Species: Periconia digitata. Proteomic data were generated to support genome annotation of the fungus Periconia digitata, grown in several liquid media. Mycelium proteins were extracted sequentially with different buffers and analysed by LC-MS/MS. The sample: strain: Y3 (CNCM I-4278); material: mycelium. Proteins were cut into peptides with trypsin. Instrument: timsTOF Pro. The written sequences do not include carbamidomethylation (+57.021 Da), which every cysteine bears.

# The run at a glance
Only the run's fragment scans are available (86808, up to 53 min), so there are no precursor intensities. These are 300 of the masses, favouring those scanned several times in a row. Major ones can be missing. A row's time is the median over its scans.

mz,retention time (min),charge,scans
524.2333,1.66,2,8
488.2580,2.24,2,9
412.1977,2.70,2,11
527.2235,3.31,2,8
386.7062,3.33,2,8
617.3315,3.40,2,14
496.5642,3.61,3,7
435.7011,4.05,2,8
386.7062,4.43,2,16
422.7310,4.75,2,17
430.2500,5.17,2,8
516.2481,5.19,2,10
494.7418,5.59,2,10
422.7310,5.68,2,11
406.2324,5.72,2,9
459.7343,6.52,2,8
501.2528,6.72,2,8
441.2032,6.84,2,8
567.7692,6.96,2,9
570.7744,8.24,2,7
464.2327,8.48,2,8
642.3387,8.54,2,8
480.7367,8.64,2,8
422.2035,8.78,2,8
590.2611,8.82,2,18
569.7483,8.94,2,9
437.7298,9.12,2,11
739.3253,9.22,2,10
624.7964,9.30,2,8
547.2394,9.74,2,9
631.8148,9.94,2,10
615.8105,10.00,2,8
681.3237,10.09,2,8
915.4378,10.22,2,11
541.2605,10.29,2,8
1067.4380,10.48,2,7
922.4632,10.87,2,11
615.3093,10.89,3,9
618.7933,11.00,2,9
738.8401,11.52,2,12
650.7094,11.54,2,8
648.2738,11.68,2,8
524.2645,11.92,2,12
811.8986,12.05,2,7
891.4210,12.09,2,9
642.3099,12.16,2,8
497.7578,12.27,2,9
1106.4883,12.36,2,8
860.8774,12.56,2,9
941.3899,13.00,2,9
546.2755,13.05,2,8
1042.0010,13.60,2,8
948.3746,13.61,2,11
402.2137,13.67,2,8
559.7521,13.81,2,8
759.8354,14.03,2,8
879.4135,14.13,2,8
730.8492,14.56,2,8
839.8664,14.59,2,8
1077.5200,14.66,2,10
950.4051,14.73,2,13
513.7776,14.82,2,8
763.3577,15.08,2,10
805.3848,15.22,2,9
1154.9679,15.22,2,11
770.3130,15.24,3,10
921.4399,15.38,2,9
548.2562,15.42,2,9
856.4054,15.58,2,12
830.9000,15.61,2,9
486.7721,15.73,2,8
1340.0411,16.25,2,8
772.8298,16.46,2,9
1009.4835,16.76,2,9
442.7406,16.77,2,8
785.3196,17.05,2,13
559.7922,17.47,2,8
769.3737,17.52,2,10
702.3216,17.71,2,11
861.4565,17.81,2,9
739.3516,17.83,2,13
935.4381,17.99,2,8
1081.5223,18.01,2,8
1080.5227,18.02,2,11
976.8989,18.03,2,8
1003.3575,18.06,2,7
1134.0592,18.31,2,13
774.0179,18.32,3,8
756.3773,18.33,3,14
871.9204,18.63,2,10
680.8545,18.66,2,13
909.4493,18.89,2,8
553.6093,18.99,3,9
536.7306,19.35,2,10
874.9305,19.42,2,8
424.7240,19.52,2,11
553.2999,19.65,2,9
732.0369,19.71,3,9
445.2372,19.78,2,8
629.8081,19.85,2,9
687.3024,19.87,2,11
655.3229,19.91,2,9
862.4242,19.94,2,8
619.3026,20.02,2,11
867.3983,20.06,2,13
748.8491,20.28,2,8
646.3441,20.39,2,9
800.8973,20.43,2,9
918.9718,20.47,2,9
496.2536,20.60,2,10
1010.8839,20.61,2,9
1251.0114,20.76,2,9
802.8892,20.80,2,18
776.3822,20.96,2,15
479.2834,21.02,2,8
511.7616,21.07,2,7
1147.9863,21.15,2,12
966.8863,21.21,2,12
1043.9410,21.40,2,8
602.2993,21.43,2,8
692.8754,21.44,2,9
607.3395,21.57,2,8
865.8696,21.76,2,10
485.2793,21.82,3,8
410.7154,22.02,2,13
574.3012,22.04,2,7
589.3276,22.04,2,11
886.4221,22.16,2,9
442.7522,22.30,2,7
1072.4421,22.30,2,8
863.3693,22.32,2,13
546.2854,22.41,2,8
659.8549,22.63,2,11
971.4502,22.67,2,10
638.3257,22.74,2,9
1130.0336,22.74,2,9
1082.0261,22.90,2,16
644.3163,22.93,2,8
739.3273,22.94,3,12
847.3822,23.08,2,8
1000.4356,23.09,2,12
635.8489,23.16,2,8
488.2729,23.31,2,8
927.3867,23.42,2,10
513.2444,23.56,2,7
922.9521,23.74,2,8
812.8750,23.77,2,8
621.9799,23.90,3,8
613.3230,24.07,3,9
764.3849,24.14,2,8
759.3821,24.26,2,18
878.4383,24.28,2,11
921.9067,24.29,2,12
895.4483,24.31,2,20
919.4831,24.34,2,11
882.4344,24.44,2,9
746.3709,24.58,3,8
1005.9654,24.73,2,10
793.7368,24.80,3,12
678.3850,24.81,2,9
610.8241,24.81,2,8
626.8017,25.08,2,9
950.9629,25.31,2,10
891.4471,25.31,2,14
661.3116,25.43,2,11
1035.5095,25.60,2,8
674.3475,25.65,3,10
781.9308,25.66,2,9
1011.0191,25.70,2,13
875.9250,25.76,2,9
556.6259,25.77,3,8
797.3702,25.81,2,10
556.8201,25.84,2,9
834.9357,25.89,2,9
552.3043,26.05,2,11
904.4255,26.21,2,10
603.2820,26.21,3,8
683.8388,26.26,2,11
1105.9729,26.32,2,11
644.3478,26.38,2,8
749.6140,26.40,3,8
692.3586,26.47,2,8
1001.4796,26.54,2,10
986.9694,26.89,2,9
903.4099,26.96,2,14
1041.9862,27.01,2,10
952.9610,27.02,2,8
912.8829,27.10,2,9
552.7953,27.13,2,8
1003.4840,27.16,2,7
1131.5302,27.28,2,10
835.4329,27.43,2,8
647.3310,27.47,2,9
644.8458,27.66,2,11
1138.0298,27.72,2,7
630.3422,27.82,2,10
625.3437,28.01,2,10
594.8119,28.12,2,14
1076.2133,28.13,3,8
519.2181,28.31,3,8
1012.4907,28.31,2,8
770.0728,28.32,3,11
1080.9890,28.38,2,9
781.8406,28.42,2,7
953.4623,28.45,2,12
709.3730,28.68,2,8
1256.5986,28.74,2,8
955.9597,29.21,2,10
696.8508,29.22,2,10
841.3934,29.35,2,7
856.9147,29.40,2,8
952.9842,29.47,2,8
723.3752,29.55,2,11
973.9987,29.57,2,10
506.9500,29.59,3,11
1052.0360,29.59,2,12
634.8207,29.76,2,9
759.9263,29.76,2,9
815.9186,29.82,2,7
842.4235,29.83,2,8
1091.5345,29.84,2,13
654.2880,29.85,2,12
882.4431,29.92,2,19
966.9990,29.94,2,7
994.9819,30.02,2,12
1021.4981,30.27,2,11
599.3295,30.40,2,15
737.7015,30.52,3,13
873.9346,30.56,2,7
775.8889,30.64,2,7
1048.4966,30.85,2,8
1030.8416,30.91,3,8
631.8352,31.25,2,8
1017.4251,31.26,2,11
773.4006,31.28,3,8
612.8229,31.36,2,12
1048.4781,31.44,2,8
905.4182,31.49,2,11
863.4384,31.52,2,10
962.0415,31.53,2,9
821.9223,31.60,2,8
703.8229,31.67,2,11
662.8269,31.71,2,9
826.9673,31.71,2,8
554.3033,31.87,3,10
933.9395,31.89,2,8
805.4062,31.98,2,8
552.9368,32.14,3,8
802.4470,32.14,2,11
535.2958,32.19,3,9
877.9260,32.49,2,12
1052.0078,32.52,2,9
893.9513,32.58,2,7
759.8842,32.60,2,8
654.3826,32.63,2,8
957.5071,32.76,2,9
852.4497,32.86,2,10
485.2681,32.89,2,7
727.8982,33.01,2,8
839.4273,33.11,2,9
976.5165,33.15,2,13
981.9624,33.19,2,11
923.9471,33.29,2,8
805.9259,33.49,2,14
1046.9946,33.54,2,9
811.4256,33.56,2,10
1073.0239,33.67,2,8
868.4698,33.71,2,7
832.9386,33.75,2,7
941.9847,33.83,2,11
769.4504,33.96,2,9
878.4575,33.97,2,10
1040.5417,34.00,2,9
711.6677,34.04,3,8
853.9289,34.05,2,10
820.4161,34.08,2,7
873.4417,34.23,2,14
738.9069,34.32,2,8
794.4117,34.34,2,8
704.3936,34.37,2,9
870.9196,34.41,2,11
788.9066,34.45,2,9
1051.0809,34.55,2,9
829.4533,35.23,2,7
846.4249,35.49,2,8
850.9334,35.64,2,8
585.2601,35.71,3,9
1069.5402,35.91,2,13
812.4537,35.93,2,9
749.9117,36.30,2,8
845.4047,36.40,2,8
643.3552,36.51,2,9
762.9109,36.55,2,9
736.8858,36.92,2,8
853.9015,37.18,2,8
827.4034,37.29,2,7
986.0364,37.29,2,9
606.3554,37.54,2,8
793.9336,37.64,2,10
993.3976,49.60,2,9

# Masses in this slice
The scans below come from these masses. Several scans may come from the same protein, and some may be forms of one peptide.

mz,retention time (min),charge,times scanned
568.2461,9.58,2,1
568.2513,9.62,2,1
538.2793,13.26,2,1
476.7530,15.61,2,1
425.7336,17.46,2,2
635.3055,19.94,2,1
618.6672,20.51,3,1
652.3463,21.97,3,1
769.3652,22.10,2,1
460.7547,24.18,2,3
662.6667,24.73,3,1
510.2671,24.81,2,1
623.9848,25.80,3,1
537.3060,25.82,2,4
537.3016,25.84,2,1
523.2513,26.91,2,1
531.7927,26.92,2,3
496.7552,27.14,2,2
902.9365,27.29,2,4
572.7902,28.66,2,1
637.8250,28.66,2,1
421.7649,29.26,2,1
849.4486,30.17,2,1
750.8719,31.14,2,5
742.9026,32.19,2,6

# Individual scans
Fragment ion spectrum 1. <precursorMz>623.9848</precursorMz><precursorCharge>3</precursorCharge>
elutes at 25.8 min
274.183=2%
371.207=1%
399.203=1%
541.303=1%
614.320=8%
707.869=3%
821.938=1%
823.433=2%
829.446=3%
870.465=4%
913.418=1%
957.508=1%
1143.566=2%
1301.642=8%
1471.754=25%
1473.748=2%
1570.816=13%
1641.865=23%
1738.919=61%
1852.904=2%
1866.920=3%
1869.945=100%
Proposed sequence: MPAVGLGTWQSKPNEVR
Confidence: firm
Ions assigned:
y2: 274.183
y5: 614.320
y7: 829.446
y8: 957.508
y9: 1143.566
y11: 1301.642
y12²⁺: 707.869
y13: 1471.754
y14: 1570.816
y15: 1641.865
y16: 1738.919
b4: 399.203
a4: 371.207
precursor: 1869.945

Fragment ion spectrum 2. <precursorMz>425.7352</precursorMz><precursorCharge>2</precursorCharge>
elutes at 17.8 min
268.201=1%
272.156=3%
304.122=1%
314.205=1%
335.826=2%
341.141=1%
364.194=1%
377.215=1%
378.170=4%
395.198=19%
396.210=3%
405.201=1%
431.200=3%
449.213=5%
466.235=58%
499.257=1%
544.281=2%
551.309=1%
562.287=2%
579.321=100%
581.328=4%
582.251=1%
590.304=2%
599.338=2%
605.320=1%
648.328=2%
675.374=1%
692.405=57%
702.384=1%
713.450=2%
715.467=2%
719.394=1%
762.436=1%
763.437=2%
Proposed sequence: SALLAGYR
Confidence: firm
Ions assigned:
y3: 395.198
y4: 466.235
y5: 579.321
y6: 692.405
y7: 763.437
b3: 272.156
y3-NH3: 378.170
y4-NH3: 449.213
y5-NH3: 562.287
y6-NH3: 675.374

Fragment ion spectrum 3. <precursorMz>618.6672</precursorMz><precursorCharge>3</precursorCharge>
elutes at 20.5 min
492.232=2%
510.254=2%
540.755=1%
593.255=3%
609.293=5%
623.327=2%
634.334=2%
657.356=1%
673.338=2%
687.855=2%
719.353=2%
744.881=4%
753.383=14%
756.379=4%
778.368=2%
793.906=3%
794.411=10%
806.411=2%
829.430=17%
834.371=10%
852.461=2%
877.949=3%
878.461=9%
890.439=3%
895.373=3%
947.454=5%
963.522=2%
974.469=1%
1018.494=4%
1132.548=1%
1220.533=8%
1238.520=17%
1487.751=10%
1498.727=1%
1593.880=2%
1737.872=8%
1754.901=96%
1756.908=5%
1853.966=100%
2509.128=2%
Proposed sequence: VPAVNQIELHPNNPSPK
Confidence: good
Ions assigned:
y7: 753.383
y8: 890.439
y11²⁺: 623.327
y13: 1487.751
y14²⁺: 793.906
y15²⁺: 829.430
y16: 1754.901
y16²⁺: 877.949
y16-NH3: 1737.872
precursor: 1853.966

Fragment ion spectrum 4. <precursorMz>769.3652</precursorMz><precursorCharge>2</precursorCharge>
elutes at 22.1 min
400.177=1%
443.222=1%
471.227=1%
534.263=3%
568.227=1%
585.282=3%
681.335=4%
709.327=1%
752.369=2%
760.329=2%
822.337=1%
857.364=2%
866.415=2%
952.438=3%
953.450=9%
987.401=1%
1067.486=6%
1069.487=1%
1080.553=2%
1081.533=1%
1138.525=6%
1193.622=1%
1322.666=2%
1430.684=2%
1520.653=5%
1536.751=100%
Proposed sequence: GNDLANSNAFGMAQK
Confidence: good
Ions assigned:
y5: 534.263
y6: 681.335
y7: 752.369
y8: 866.415
y9: 953.450
y10: 1067.486
y11: 1138.525
b4: 400.177
b5: 471.227
b9: 857.364
b6-NH3: 568.227
b10-NH3: 987.401
a5: 443.222

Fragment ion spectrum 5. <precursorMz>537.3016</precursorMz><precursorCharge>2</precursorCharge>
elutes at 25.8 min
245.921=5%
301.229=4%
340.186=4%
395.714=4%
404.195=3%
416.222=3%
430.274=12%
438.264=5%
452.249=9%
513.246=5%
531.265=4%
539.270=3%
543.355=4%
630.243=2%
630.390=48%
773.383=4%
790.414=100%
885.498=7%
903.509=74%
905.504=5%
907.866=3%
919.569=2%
Proposed sequence: AVICSIALAR
Confidence: firm
Ions assigned:
y4: 430.274
y5: 543.355
y6: 630.390
y7: 790.414
y7²⁺: 395.714
y8: 903.509
y8²⁺: 452.249
b5: 531.265
y7-NH3: 773.383
y8-H2O: 885.498
b5-H2O: 513.246

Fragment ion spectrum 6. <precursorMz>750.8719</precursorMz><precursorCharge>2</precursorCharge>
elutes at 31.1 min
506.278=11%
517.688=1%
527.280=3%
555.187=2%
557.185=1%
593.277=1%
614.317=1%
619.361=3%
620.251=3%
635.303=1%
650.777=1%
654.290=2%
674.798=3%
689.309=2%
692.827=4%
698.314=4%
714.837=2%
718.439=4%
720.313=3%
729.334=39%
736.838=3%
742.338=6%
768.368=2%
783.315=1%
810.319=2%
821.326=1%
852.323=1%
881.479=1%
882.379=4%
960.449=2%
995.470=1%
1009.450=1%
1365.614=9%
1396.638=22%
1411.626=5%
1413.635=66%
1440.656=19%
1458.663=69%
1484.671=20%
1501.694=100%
Proposed sequence: EDLDFYVIPPHR
Confidence: good
Ions assigned:
y4: 506.278
y5: 619.361
y6: 718.439
y7: 881.479
b5: 620.251
b6: 783.315
b7: 882.379
b8: 995.470

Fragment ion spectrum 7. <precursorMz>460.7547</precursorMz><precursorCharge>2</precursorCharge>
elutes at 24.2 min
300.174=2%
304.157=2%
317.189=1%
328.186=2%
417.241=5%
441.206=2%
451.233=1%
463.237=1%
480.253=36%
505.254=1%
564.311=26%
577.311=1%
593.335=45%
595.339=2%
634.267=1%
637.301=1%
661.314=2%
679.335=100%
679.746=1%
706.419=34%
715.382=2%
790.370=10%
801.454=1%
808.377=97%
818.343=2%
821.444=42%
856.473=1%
Proposed sequence: VDILYAAR
Confidence: good
Ions assigned:
y3: 317.189
y4: 480.253
y5: 593.335
y6: 706.419
y7: 821.444
b3: 328.186

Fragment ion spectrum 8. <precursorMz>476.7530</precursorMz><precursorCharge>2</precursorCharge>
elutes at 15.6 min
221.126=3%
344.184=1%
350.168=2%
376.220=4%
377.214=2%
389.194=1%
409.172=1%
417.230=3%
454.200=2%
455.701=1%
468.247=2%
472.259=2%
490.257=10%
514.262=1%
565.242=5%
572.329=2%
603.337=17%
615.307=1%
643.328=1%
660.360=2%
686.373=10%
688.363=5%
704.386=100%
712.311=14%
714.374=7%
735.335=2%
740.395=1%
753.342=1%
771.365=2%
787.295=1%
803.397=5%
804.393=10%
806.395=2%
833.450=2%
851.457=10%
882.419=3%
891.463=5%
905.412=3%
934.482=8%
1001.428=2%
Proposed sequence: TFTLNTGAK
Confidence: firm
Ions assigned:
y4: 376.220
y5: 490.257
y6: 603.337
y7: 704.386
y8: 851.457
b3: 350.168
b8: 806.395
y7-H2O: 686.373
y7-NH3²⁺: 344.184
y8-H2O: 833.450
y8-H2O²⁺: 417.230
a2: 221.126

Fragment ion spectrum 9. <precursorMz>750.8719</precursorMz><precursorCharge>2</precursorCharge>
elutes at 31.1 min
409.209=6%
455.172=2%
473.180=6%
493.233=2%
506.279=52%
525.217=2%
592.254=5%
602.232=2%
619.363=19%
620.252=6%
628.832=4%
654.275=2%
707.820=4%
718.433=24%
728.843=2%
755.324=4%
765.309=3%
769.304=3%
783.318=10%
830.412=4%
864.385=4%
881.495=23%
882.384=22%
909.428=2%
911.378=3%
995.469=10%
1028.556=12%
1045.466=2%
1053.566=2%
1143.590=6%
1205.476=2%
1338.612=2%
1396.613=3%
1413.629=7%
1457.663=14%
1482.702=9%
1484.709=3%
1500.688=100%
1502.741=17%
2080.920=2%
Same precursor as scan 6 and at about the same time. The peaks in common include that scan's b5, b6, b7, b8, y4, y5, y6 and y7.
Proposed sequence: EDLDFYVIPPHR
Confidence: firm
Ions assigned:
y4: 506.279
y5: 619.363
y6: 718.433
y7: 881.495
y8: 1028.556
y9: 1143.590
y10²⁺: 628.832
b4: 473.180
b5: 620.252
b6: 783.318
b7: 882.384
b8: 995.469
b4-H2O: 455.172
b6-H2O: 765.309
b7-H2O: 864.385
a5: 592.254
a6: 755.324

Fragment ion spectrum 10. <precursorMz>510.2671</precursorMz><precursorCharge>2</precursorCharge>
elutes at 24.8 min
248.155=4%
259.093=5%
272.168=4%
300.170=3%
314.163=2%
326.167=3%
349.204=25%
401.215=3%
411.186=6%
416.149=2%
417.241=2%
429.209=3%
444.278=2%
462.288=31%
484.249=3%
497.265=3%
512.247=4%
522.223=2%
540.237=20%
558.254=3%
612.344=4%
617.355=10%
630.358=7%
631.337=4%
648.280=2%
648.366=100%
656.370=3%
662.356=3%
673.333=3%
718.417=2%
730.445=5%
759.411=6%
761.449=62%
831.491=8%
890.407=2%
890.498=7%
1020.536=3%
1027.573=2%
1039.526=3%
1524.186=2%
Proposed sequence: EEIWITTK
Confidence: firm
Ions assigned:
y2: 248.155
y3: 349.204
y4: 462.288
y5: 648.366
y6: 761.449
y7: 890.498
b2: 259.093
b4: 558.254
y4-H2O: 444.278
y5-H2O: 630.358
y5-NH3: 631.337
b4-H2O: 540.237
internal-IW: 300.170
internal-WIT: 401.215
internal-EIW: 429.209

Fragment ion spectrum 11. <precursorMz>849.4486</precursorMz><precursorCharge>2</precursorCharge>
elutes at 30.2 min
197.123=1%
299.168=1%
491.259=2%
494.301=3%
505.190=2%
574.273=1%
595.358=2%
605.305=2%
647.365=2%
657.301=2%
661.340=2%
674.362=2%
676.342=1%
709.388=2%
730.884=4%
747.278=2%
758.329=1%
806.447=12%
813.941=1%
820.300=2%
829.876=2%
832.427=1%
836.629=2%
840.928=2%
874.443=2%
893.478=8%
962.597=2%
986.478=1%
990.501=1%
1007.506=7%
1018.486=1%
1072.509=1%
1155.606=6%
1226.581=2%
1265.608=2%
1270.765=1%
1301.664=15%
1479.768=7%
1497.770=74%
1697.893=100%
Proposed sequence: SLPVFFNSPSQPLHK
Confidence: good
Ions assigned:
y4: 494.301
y6: 709.388
y7: 806.447
y8: 893.478
y9: 1007.506
y13: 1497.770
b12: 1301.664
y9-NH3: 990.501
y13-H2O: 1479.768
b8-H2O: 874.443
precursor-NH3²⁺: 840.928
precursor: 1697.893
internal-PVFF: 491.259
internal-PVFFN: 605.305

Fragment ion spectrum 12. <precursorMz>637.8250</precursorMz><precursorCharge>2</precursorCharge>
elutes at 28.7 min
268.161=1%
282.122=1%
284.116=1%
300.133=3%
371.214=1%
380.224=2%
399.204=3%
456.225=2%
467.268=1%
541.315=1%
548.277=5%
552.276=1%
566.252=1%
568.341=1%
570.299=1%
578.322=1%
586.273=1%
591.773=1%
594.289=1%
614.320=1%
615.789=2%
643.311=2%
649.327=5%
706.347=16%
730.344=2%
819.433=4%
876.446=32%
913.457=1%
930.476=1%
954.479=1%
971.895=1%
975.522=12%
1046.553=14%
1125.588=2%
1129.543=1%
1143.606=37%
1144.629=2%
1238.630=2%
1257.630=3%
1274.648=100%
Relative to scan 1, this peptide measures about 595.30 Da lighter. Recurring here: that scan's b4. Shifted by that mass: that scan's y9 to 548.277 (y4 here), y11 to 706.347 (y6 here), y13 to 876.446 (y8 here), y14 to 975.522 (y9 here), y15 to 1046.553 (y10 here).
Proposed sequence: MPAVGLGTWQSK
Confidence: firm
Ions assigned:
y4: 548.277
y5: 649.327
y6: 706.347
y7: 819.433
y8: 876.446
y9: 975.522
y10: 1046.553
y11: 1143.606
b3: 300.133
b4: 399.204
b5: 456.225
b9: 913.457
y11-H2O: 1125.588
b3-H2O: 282.122
precursor: 1274.648

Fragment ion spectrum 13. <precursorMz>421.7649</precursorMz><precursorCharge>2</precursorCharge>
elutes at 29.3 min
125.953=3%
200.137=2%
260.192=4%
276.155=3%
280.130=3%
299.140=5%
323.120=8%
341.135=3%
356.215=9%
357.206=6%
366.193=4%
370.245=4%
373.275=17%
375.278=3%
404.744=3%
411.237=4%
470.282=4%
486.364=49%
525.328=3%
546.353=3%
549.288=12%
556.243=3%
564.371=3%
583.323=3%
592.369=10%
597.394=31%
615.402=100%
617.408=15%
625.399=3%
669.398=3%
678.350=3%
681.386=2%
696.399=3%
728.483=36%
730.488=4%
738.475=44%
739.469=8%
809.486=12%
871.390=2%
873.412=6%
Proposed sequence: NLEILLK
Confidence: good
Ions assigned:
y2: 260.192
y3: 373.275
y4: 486.364
y5: 615.402
y6: 728.483
y5-H2O: 597.394
a2: 200.137
internal-LEI: 356.215

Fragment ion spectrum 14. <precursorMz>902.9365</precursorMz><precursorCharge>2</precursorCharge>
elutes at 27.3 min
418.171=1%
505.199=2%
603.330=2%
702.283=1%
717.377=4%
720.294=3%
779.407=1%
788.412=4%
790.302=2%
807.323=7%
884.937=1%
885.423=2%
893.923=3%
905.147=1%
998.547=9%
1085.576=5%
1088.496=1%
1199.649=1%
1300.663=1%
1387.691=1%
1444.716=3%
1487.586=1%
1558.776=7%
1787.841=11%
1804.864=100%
Proposed sequence: SCLGSTNSPLANDEVLK
Confidence: firm
Ions assigned:
y5: 603.330
y6: 717.377
y7: 788.412
y9: 998.547
y10: 1085.576
y12: 1300.663
y13: 1387.691
y14: 1444.716
y15²⁺: 779.407
b4: 418.171
b5: 505.199
b7: 720.294
b8: 807.323
b11: 1088.496
b7-H2O: 702.283
b8-NH3: 790.302
precursor-H2O²⁺: 893.923
precursor: 1804.864

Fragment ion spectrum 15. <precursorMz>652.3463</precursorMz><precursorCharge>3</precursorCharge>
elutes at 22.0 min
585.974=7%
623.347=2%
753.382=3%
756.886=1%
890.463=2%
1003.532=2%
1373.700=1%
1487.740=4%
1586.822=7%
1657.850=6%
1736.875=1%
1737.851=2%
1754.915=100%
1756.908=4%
Compared with scan 3, the neutral mass is about 101.04 Da heavier. Recurring here: that scan's y7, y13 and y16.
Proposed sequence: TVPAVNQIELHPNNPSPK
Confidence: good
Ions assigned:
y7: 753.382
y8: 890.463
y9: 1003.532
y12: 1373.700
y13: 1487.740
y14: 1586.822
y15: 1657.850
y16: 1754.915
y16-H2O: 1736.875
y16-NH3: 1737.851
internal-PAVNQI: 623.347

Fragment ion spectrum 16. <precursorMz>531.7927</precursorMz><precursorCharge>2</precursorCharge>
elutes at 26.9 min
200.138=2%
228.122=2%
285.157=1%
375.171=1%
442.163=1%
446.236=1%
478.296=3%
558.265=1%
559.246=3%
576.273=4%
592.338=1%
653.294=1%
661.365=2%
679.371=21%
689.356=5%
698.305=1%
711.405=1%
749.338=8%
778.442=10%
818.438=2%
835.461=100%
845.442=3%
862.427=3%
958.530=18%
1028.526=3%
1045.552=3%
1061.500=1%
Proposed sequence: NIGVSNFAIK
Confidence: firm
Ions assigned:
y4: 478.296
y5: 592.338
y6: 679.371
y7: 778.442
y8: 835.461
b3: 285.157
y6-H2O: 661.365
y8-NH3: 818.438
a2: 200.138
internal-NFAI: 446.236

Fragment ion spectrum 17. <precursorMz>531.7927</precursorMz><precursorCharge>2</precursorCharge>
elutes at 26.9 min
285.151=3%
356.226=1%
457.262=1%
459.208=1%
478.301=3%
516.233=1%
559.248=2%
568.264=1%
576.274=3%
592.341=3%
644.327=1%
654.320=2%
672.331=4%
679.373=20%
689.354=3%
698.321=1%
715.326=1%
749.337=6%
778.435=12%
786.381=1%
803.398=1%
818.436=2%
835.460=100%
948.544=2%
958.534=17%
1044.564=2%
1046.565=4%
Same precursor as scan 16 and at about the same time. Shared peaks include scan 16's b3, y4, y5, y6, y7 and y8.
Proposed sequence: NIGVSNFAIK
Confidence: firm
Ions assigned:
y4: 478.301
y5: 592.341
y6: 679.373
y7: 778.435
y8: 835.460
y9: 948.544
b3: 285.151
b8: 803.398
y8-NH3: 818.436
b6-NH3: 568.264

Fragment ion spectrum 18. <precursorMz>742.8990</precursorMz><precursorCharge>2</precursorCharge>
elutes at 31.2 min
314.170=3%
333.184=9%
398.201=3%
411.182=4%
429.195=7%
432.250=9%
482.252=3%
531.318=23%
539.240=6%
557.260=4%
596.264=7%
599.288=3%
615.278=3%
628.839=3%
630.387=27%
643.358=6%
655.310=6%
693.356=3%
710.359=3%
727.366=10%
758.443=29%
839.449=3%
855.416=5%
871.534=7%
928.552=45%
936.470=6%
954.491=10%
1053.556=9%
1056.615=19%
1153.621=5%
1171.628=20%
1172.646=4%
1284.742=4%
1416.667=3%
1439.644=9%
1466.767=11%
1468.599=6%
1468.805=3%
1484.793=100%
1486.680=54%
Proposed sequence: EALDQGLQVVVGTR
Confidence: firm
Ions assigned:
y3: 333.184
y4: 432.250
y5: 531.318
y6: 630.387
y7: 758.443
y8: 871.534
y9: 928.552
y10: 1056.615
y11: 1171.628
y12: 1284.742
b3: 314.170
b4: 429.195
b5: 557.260
b7: 727.366
b8: 855.416
b9: 954.491
b10: 1053.556
y11-H2O: 1153.621
b4-H2O: 411.182
b5-H2O: 539.240
b6-H2O: 596.264
b9-H2O: 936.470
precursor: 1484.793

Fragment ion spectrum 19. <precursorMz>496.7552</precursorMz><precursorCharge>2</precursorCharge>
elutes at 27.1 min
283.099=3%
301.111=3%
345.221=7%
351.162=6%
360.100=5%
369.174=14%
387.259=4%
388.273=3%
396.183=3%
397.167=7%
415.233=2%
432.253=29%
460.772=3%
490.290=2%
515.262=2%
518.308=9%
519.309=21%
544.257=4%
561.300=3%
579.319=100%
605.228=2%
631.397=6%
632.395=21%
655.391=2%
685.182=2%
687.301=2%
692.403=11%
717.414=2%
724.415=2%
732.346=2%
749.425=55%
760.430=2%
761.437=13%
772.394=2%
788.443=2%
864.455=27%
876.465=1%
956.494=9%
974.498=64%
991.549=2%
Proposed sequence: QDGIFSGLR
Confidence: firm
Ions assigned:
y3: 345.221
y4: 432.253
y5: 579.319
y6: 692.403
y7: 749.425
y8: 864.455
b3: 301.111
b3-H2O: 283.099
b4-H2O: 396.183
b4-NH3: 397.167
b7-H2O: 687.301

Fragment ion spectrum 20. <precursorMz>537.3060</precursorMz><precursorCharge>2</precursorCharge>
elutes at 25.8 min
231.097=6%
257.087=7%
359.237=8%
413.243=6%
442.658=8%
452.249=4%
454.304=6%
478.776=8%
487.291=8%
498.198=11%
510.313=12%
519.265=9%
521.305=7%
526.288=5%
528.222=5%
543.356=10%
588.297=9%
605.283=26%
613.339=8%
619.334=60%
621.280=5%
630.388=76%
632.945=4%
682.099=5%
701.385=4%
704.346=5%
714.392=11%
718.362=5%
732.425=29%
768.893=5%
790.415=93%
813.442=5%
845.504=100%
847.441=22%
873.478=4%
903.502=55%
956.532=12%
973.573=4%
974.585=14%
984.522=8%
The same precursor as scan 5 and at about the same time. Shared peaks include scan 5's y5, y6, y7, y8 and y8²⁺.
Proposed sequence: AVICSIALAR
Confidence: firm
Ions assigned:
y3: 359.237
y5: 543.356
y6: 630.388
y7: 790.415
y8: 903.502
y8²⁺: 452.249
y4-NH3: 413.243

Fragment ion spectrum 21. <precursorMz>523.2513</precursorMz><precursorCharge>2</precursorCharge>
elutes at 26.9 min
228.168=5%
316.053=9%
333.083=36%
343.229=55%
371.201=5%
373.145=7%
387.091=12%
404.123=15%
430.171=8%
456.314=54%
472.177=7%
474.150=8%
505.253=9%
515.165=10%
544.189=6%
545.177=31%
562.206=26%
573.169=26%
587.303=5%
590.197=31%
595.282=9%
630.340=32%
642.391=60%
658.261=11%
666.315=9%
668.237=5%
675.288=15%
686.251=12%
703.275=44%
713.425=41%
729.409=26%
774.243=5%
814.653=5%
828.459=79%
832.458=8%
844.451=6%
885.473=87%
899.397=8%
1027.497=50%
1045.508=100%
Proposed sequence: CGDAWLPVK
Confidence: firm
Ions assigned:
y3: 343.229
y4: 456.314
y5: 642.391
y6: 713.425
y7: 828.459
y8: 885.473
b3: 333.083
b4: 404.123
b5: 590.197
b6: 703.275
b8: 899.397
y2-H2O: 228.168
a5: 562.206
a6: 675.288
precursor: 1045.508
internal-AWL: 371.201
internal-DAW: 373.145
internal-GDAW: 430.171

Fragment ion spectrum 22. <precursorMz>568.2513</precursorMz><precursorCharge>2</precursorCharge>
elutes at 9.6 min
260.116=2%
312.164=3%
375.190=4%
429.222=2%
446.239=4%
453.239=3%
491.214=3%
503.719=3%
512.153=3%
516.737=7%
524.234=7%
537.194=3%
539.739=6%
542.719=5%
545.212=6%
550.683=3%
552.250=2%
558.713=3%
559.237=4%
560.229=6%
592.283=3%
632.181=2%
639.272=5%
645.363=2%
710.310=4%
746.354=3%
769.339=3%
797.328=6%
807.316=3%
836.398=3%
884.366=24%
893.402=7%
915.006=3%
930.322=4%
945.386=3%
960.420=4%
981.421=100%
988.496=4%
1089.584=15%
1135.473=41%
Proposed sequence: GPPSSADYGER
Confidence: firm
Ions assigned:
y4: 524.234
y5: 639.272
y6: 710.310
y7: 797.328
y8: 884.366
y9: 981.421
y9²⁺: 491.214
y10²⁺: 539.739
precursor-H2O²⁺: 559.237

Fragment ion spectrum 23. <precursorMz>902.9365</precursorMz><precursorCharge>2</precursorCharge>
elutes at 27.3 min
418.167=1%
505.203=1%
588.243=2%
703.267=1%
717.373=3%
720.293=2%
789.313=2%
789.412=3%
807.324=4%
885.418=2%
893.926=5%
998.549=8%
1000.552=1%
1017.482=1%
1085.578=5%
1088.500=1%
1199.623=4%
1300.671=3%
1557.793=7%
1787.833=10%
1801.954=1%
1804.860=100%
Same precursor as scan 14 and at about the same time. Recurring here: scan 14's b5, b7, b8, b11, y6, y9, y10 and y12.
Proposed sequence: SCLGSTNSPLANDEVLK
Confidence: good
Ions assigned:
y6: 717.373
y9: 998.549
y10: 1085.578
y11: 1199.623
y12: 1300.671
y15: 1557.793
b4: 418.167
b5: 505.203
b7: 720.293
b8: 807.324
b11: 1088.500
b6-H2O: 588.243
b7-NH3: 703.267
b8-H2O: 789.313
precursor-H2O²⁺: 893.926
precursor: 1804.860

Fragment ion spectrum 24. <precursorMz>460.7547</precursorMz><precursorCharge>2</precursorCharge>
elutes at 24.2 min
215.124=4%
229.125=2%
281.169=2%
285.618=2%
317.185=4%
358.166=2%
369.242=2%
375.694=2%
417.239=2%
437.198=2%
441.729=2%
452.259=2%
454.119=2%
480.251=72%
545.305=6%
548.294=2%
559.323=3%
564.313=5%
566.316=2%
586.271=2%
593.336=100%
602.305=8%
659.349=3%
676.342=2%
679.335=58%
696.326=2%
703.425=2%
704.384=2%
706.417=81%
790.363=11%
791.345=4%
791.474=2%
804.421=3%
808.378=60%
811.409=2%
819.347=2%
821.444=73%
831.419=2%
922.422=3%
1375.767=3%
Same precursor as scan 7 and at about the same time. Shared peaks include that scan's y4, y5, y6 and y7.
Proposed sequence: VDILYAAR
Confidence: good
Ions assigned:
y4: 480.251
y5: 593.336
y6: 706.417
y7: 821.444
y2-NH3: 229.125
y7-NH3: 804.421
precursor-NH3²⁺: 452.259

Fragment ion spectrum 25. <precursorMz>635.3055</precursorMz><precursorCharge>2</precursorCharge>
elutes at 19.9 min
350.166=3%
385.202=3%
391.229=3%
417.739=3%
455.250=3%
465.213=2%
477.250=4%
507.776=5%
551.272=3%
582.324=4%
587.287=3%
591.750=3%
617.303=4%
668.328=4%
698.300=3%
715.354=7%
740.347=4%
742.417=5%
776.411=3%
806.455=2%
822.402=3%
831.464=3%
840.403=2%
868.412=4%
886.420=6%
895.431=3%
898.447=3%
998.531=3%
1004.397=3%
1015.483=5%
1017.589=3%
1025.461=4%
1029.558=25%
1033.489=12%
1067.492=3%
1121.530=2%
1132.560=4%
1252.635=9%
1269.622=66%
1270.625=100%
Proposed sequence: HVFSIDQVSTH
Confidence: fair
Ions assigned:
y8: 886.420
y9: 1033.489
y10: 1132.560
y8-H2O: 868.412
y9-H2O: 1015.483
precursor: 1269.622
precursor+i: 1270.625

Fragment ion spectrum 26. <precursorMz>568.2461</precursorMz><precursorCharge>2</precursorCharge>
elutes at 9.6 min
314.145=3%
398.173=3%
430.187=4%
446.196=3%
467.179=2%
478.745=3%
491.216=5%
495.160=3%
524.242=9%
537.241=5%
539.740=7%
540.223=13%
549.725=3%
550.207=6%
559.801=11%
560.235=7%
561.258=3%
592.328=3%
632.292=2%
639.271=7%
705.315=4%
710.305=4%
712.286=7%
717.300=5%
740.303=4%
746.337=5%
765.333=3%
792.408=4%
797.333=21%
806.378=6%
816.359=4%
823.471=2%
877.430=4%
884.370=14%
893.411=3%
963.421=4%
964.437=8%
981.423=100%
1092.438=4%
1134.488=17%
The same precursor as scan 22 and at about the same time. Recurring here: that scan's y4, y5, y6, y7, y8, y9, y9²⁺ and y10²⁺.
Proposed sequence: GPPSSADYGER
Confidence: firm
Ions assigned:
y4: 524.242
y5: 639.271
y6: 710.305
y7: 797.333
y8: 884.370
y9: 981.423
y9²⁺: 491.216
y10²⁺: 539.740
y9-H2O: 963.421

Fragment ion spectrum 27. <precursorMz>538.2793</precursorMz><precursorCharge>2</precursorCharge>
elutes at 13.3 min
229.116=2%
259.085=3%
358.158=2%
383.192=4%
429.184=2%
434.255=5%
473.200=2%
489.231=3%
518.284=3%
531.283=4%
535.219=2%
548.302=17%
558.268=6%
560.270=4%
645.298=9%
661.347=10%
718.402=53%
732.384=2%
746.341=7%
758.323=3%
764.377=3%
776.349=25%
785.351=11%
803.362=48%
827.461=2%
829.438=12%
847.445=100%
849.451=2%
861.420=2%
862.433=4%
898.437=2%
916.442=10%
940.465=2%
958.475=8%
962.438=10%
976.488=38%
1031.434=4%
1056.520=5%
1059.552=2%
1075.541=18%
Proposed sequence: VEEGINSSLK
Confidence: firm
Ions assigned:
y4: 434.255
y5: 548.302
y7: 718.402
y8: 847.445
y9: 976.488
b2: 229.116
b3: 358.158
y8-H2O: 829.438
y9-H2O: 958.475

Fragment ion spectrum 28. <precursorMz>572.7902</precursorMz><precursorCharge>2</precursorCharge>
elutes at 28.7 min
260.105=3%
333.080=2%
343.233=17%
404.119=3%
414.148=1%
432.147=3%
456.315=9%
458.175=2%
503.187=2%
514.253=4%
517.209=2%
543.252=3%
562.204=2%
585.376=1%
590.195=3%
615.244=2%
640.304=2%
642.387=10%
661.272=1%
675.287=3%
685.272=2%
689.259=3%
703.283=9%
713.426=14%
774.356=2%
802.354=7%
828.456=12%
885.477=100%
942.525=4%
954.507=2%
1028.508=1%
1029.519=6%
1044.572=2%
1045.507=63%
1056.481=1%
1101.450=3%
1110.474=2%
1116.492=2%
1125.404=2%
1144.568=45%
Relative to scan 21, the neutral mass is about 99.08 Da heavier. The peaks in common include scan 21's y3, y4, y5, y6, y7 and y8. Shifted by that mass: that scan's b5 to 689.259 (b6 here), b6 to 802.354 (b7 here).
Proposed sequence: VCGDAWLPVK
Confidence: firm
Ions assigned:
y3: 343.233
y4: 456.315
y5: 642.387
y6: 713.426
y7: 828.456
y8: 885.477
y9: 1045.507
b2: 260.105
b4: 432.147
b5: 503.187
b6: 689.259
b7: 802.354
y9-H2O²⁺: 514.253
b4-H2O: 414.148
a6: 661.272
a7: 774.356
precursor: 1144.568
internal-CGDA: 404.119

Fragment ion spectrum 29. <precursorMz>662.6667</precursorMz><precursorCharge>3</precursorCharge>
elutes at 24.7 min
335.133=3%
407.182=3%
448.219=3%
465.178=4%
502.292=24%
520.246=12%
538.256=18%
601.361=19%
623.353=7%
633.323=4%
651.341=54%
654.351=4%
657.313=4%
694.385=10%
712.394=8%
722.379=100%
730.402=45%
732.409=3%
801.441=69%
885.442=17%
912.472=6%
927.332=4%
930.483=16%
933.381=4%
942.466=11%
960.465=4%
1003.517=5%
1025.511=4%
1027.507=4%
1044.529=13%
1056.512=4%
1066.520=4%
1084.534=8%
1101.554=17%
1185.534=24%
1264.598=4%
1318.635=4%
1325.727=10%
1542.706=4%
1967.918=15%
Proposed sequence: HIDTALAYGNEAEVGQGIK
Confidence: firm
Ions assigned:
y5: 502.292
y6: 601.361
y7: 730.402
y8: 801.441
y9: 930.483
y10: 1044.529
y11: 1101.554
y12: 1264.598
b5: 538.256
b6: 651.341
b7: 722.379
b8: 885.442
b9: 942.466
b10: 1056.512
b11: 1185.534
y7-H2O: 712.394
y9-H2O: 912.472
y10-NH3: 1027.507
y11-NH3: 1084.534
y13-NH3: 1318.635
b5-H2O: 520.246
b6-H2O: 633.323
a7: 694.385
internal-YGN: 335.133

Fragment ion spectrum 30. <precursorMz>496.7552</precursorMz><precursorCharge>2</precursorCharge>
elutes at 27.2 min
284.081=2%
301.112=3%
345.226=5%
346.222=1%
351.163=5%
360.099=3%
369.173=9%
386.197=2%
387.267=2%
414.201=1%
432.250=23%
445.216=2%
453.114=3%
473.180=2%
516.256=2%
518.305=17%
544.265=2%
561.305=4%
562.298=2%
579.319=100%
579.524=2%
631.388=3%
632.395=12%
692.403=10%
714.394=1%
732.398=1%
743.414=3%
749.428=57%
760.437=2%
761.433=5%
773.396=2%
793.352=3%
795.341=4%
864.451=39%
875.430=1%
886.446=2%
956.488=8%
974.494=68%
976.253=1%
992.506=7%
The same precursor as scan 19 and at about the same time. Shared peaks include that scan's b3, y3, y4, y5, y6, y7 and y8.
Proposed sequence: QDGIFSGLR
Confidence: firm
Ions assigned:
y3: 345.226
y4: 432.250
y5: 579.319
y6: 692.403
y7: 749.428
y8: 864.451
b3: 301.112
b4: 414.201
y5-H2O: 561.305
y5-NH3: 562.298
y7-NH3: 732.398
b3-NH3: 284.081
precursor: 992.506

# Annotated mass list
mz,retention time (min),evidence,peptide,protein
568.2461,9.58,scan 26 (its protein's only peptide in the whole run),GPPSSADYGER,Uncharacterized protein (A0A9W4XUX3) (rests on one peptide)
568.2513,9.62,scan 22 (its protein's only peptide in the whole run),GPPSSADYGER,Uncharacterized protein (A0A9W4XUX3) (rests on one peptide)
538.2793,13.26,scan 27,VEEGINSSLK,NADP-dependent oxidoreductase domain-containing protein (A0A9W4UUD7)
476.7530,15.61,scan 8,TFTLNTGAK,NADP-dependent oxidoreductase domain-containing protein (A0A9W4UUD7)
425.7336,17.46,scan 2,SALLAGYR,NADP-dependent oxidoreductase domain-containing protein (A0A9W4UUD7)
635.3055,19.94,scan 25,HVFSIDQVSTH (uncertain),"asparaginase (A0A9W4UJN6), if the peptide is right"
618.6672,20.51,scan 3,VPAVNQIELHPNNPSPK,NADP-dependent oxidoreductase domain-containing protein (A0A9W4UUD7)
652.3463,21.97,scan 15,TVPAVNQIELHPNNPSPK,NADP-dependent oxidoreductase domain-containing protein (A0A9W4UUD7)
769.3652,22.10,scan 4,GNDLANSNAFGMAQK,Uncharacterized protein (A0A9W4U3M7)
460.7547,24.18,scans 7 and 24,VDILYAAR,asparaginase (A0A9W4UJN6)
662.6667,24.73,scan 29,HIDTALAYGNEAEVGQGIK,NADP-dependent oxidoreductase domain-containing protein (A0A9W4UUD7)
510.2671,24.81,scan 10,EEIWITTK,NADP-dependent oxidoreductase domain-containing protein (A0A9W4UUD7)
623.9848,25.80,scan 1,MPAVGLGTWQSKPNEVR,NADP-dependent oxidoreductase domain-containing protein (A0A9W4UUD7)
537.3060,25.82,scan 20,AVICSIALAR,Uncharacterized protein (A0A9W4U3M7)
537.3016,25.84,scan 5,AVICSIALAR,Uncharacterized protein (A0A9W4U3M7)
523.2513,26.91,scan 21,CGDAWLPVK,NADP-dependent oxidoreductase domain-containing protein (A0A9W4UUD7)
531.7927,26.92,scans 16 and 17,NIGVSNFAIK,NADP-dependent oxidoreductase domain-containing protein (A0A9W4UUD7)
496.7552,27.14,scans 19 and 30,QDGIFSGLR,Uncharacterized protein (A0A9W4U3M7)
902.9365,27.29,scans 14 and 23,SCLGSTNSPLANDEVLK,NADP-dependent oxidoreductase domain-containing protein (A0A9W4UUD7)
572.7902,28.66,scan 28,VCGDAWLPVK,NADP-dependent oxidoreductase domain-containing protein (A0A9W4UUD7)
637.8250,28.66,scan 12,MPAVGLGTWQSK,NADP-dependent oxidoreductase domain-containing protein (A0A9W4UUD7)
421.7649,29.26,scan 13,NLEILLK,NADP-dependent oxidoreductase domain-containing protein (A0A9W4UUD7)
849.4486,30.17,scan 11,SLPVFFNSPSQPLHK,asparaginase (A0A9W4UJN6)
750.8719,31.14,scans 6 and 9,EDLDFYVIPPHR,Uncharacterized protein (A0A9W4U3M7)
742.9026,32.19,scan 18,EALDQGLQVVVGTR,asparaginase (A0A9W4UJN6)

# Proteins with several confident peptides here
- Scans 1, 2, 3, 8, 10, 12, 13, 14, 15, 16, 17, 21, 23, 27, 28 and 29: 14 peptides of NADP-dependent oxidoreductase domain-containing protein (PDIGIT_LOCUS15734, A0A9W4UUD7). These scans cover residues 76-101, 106-132, 139-146, 155-164, 214-230, 236-253, 269-285 and 348-357 of its 364 residues.
- Scans 4, 5, 6, 9, 19, 20 and 30: 4 peptides of Uncharacterized protein (PDIGIT_LOCUS578, A0A9W4U3M7). These scans cover residues 299-310, 331-339, 376-385 and 392-406 of its 463 residues.
- Scans 7, 11, 18 and 24: 3 peptides of asparaginase (PDIGIT_LOCUS9207, A0A9W4UJN6). These scans cover residues 244-258, 278-285 and 322-335 of its 397 residues. Scan 25 may belong here too.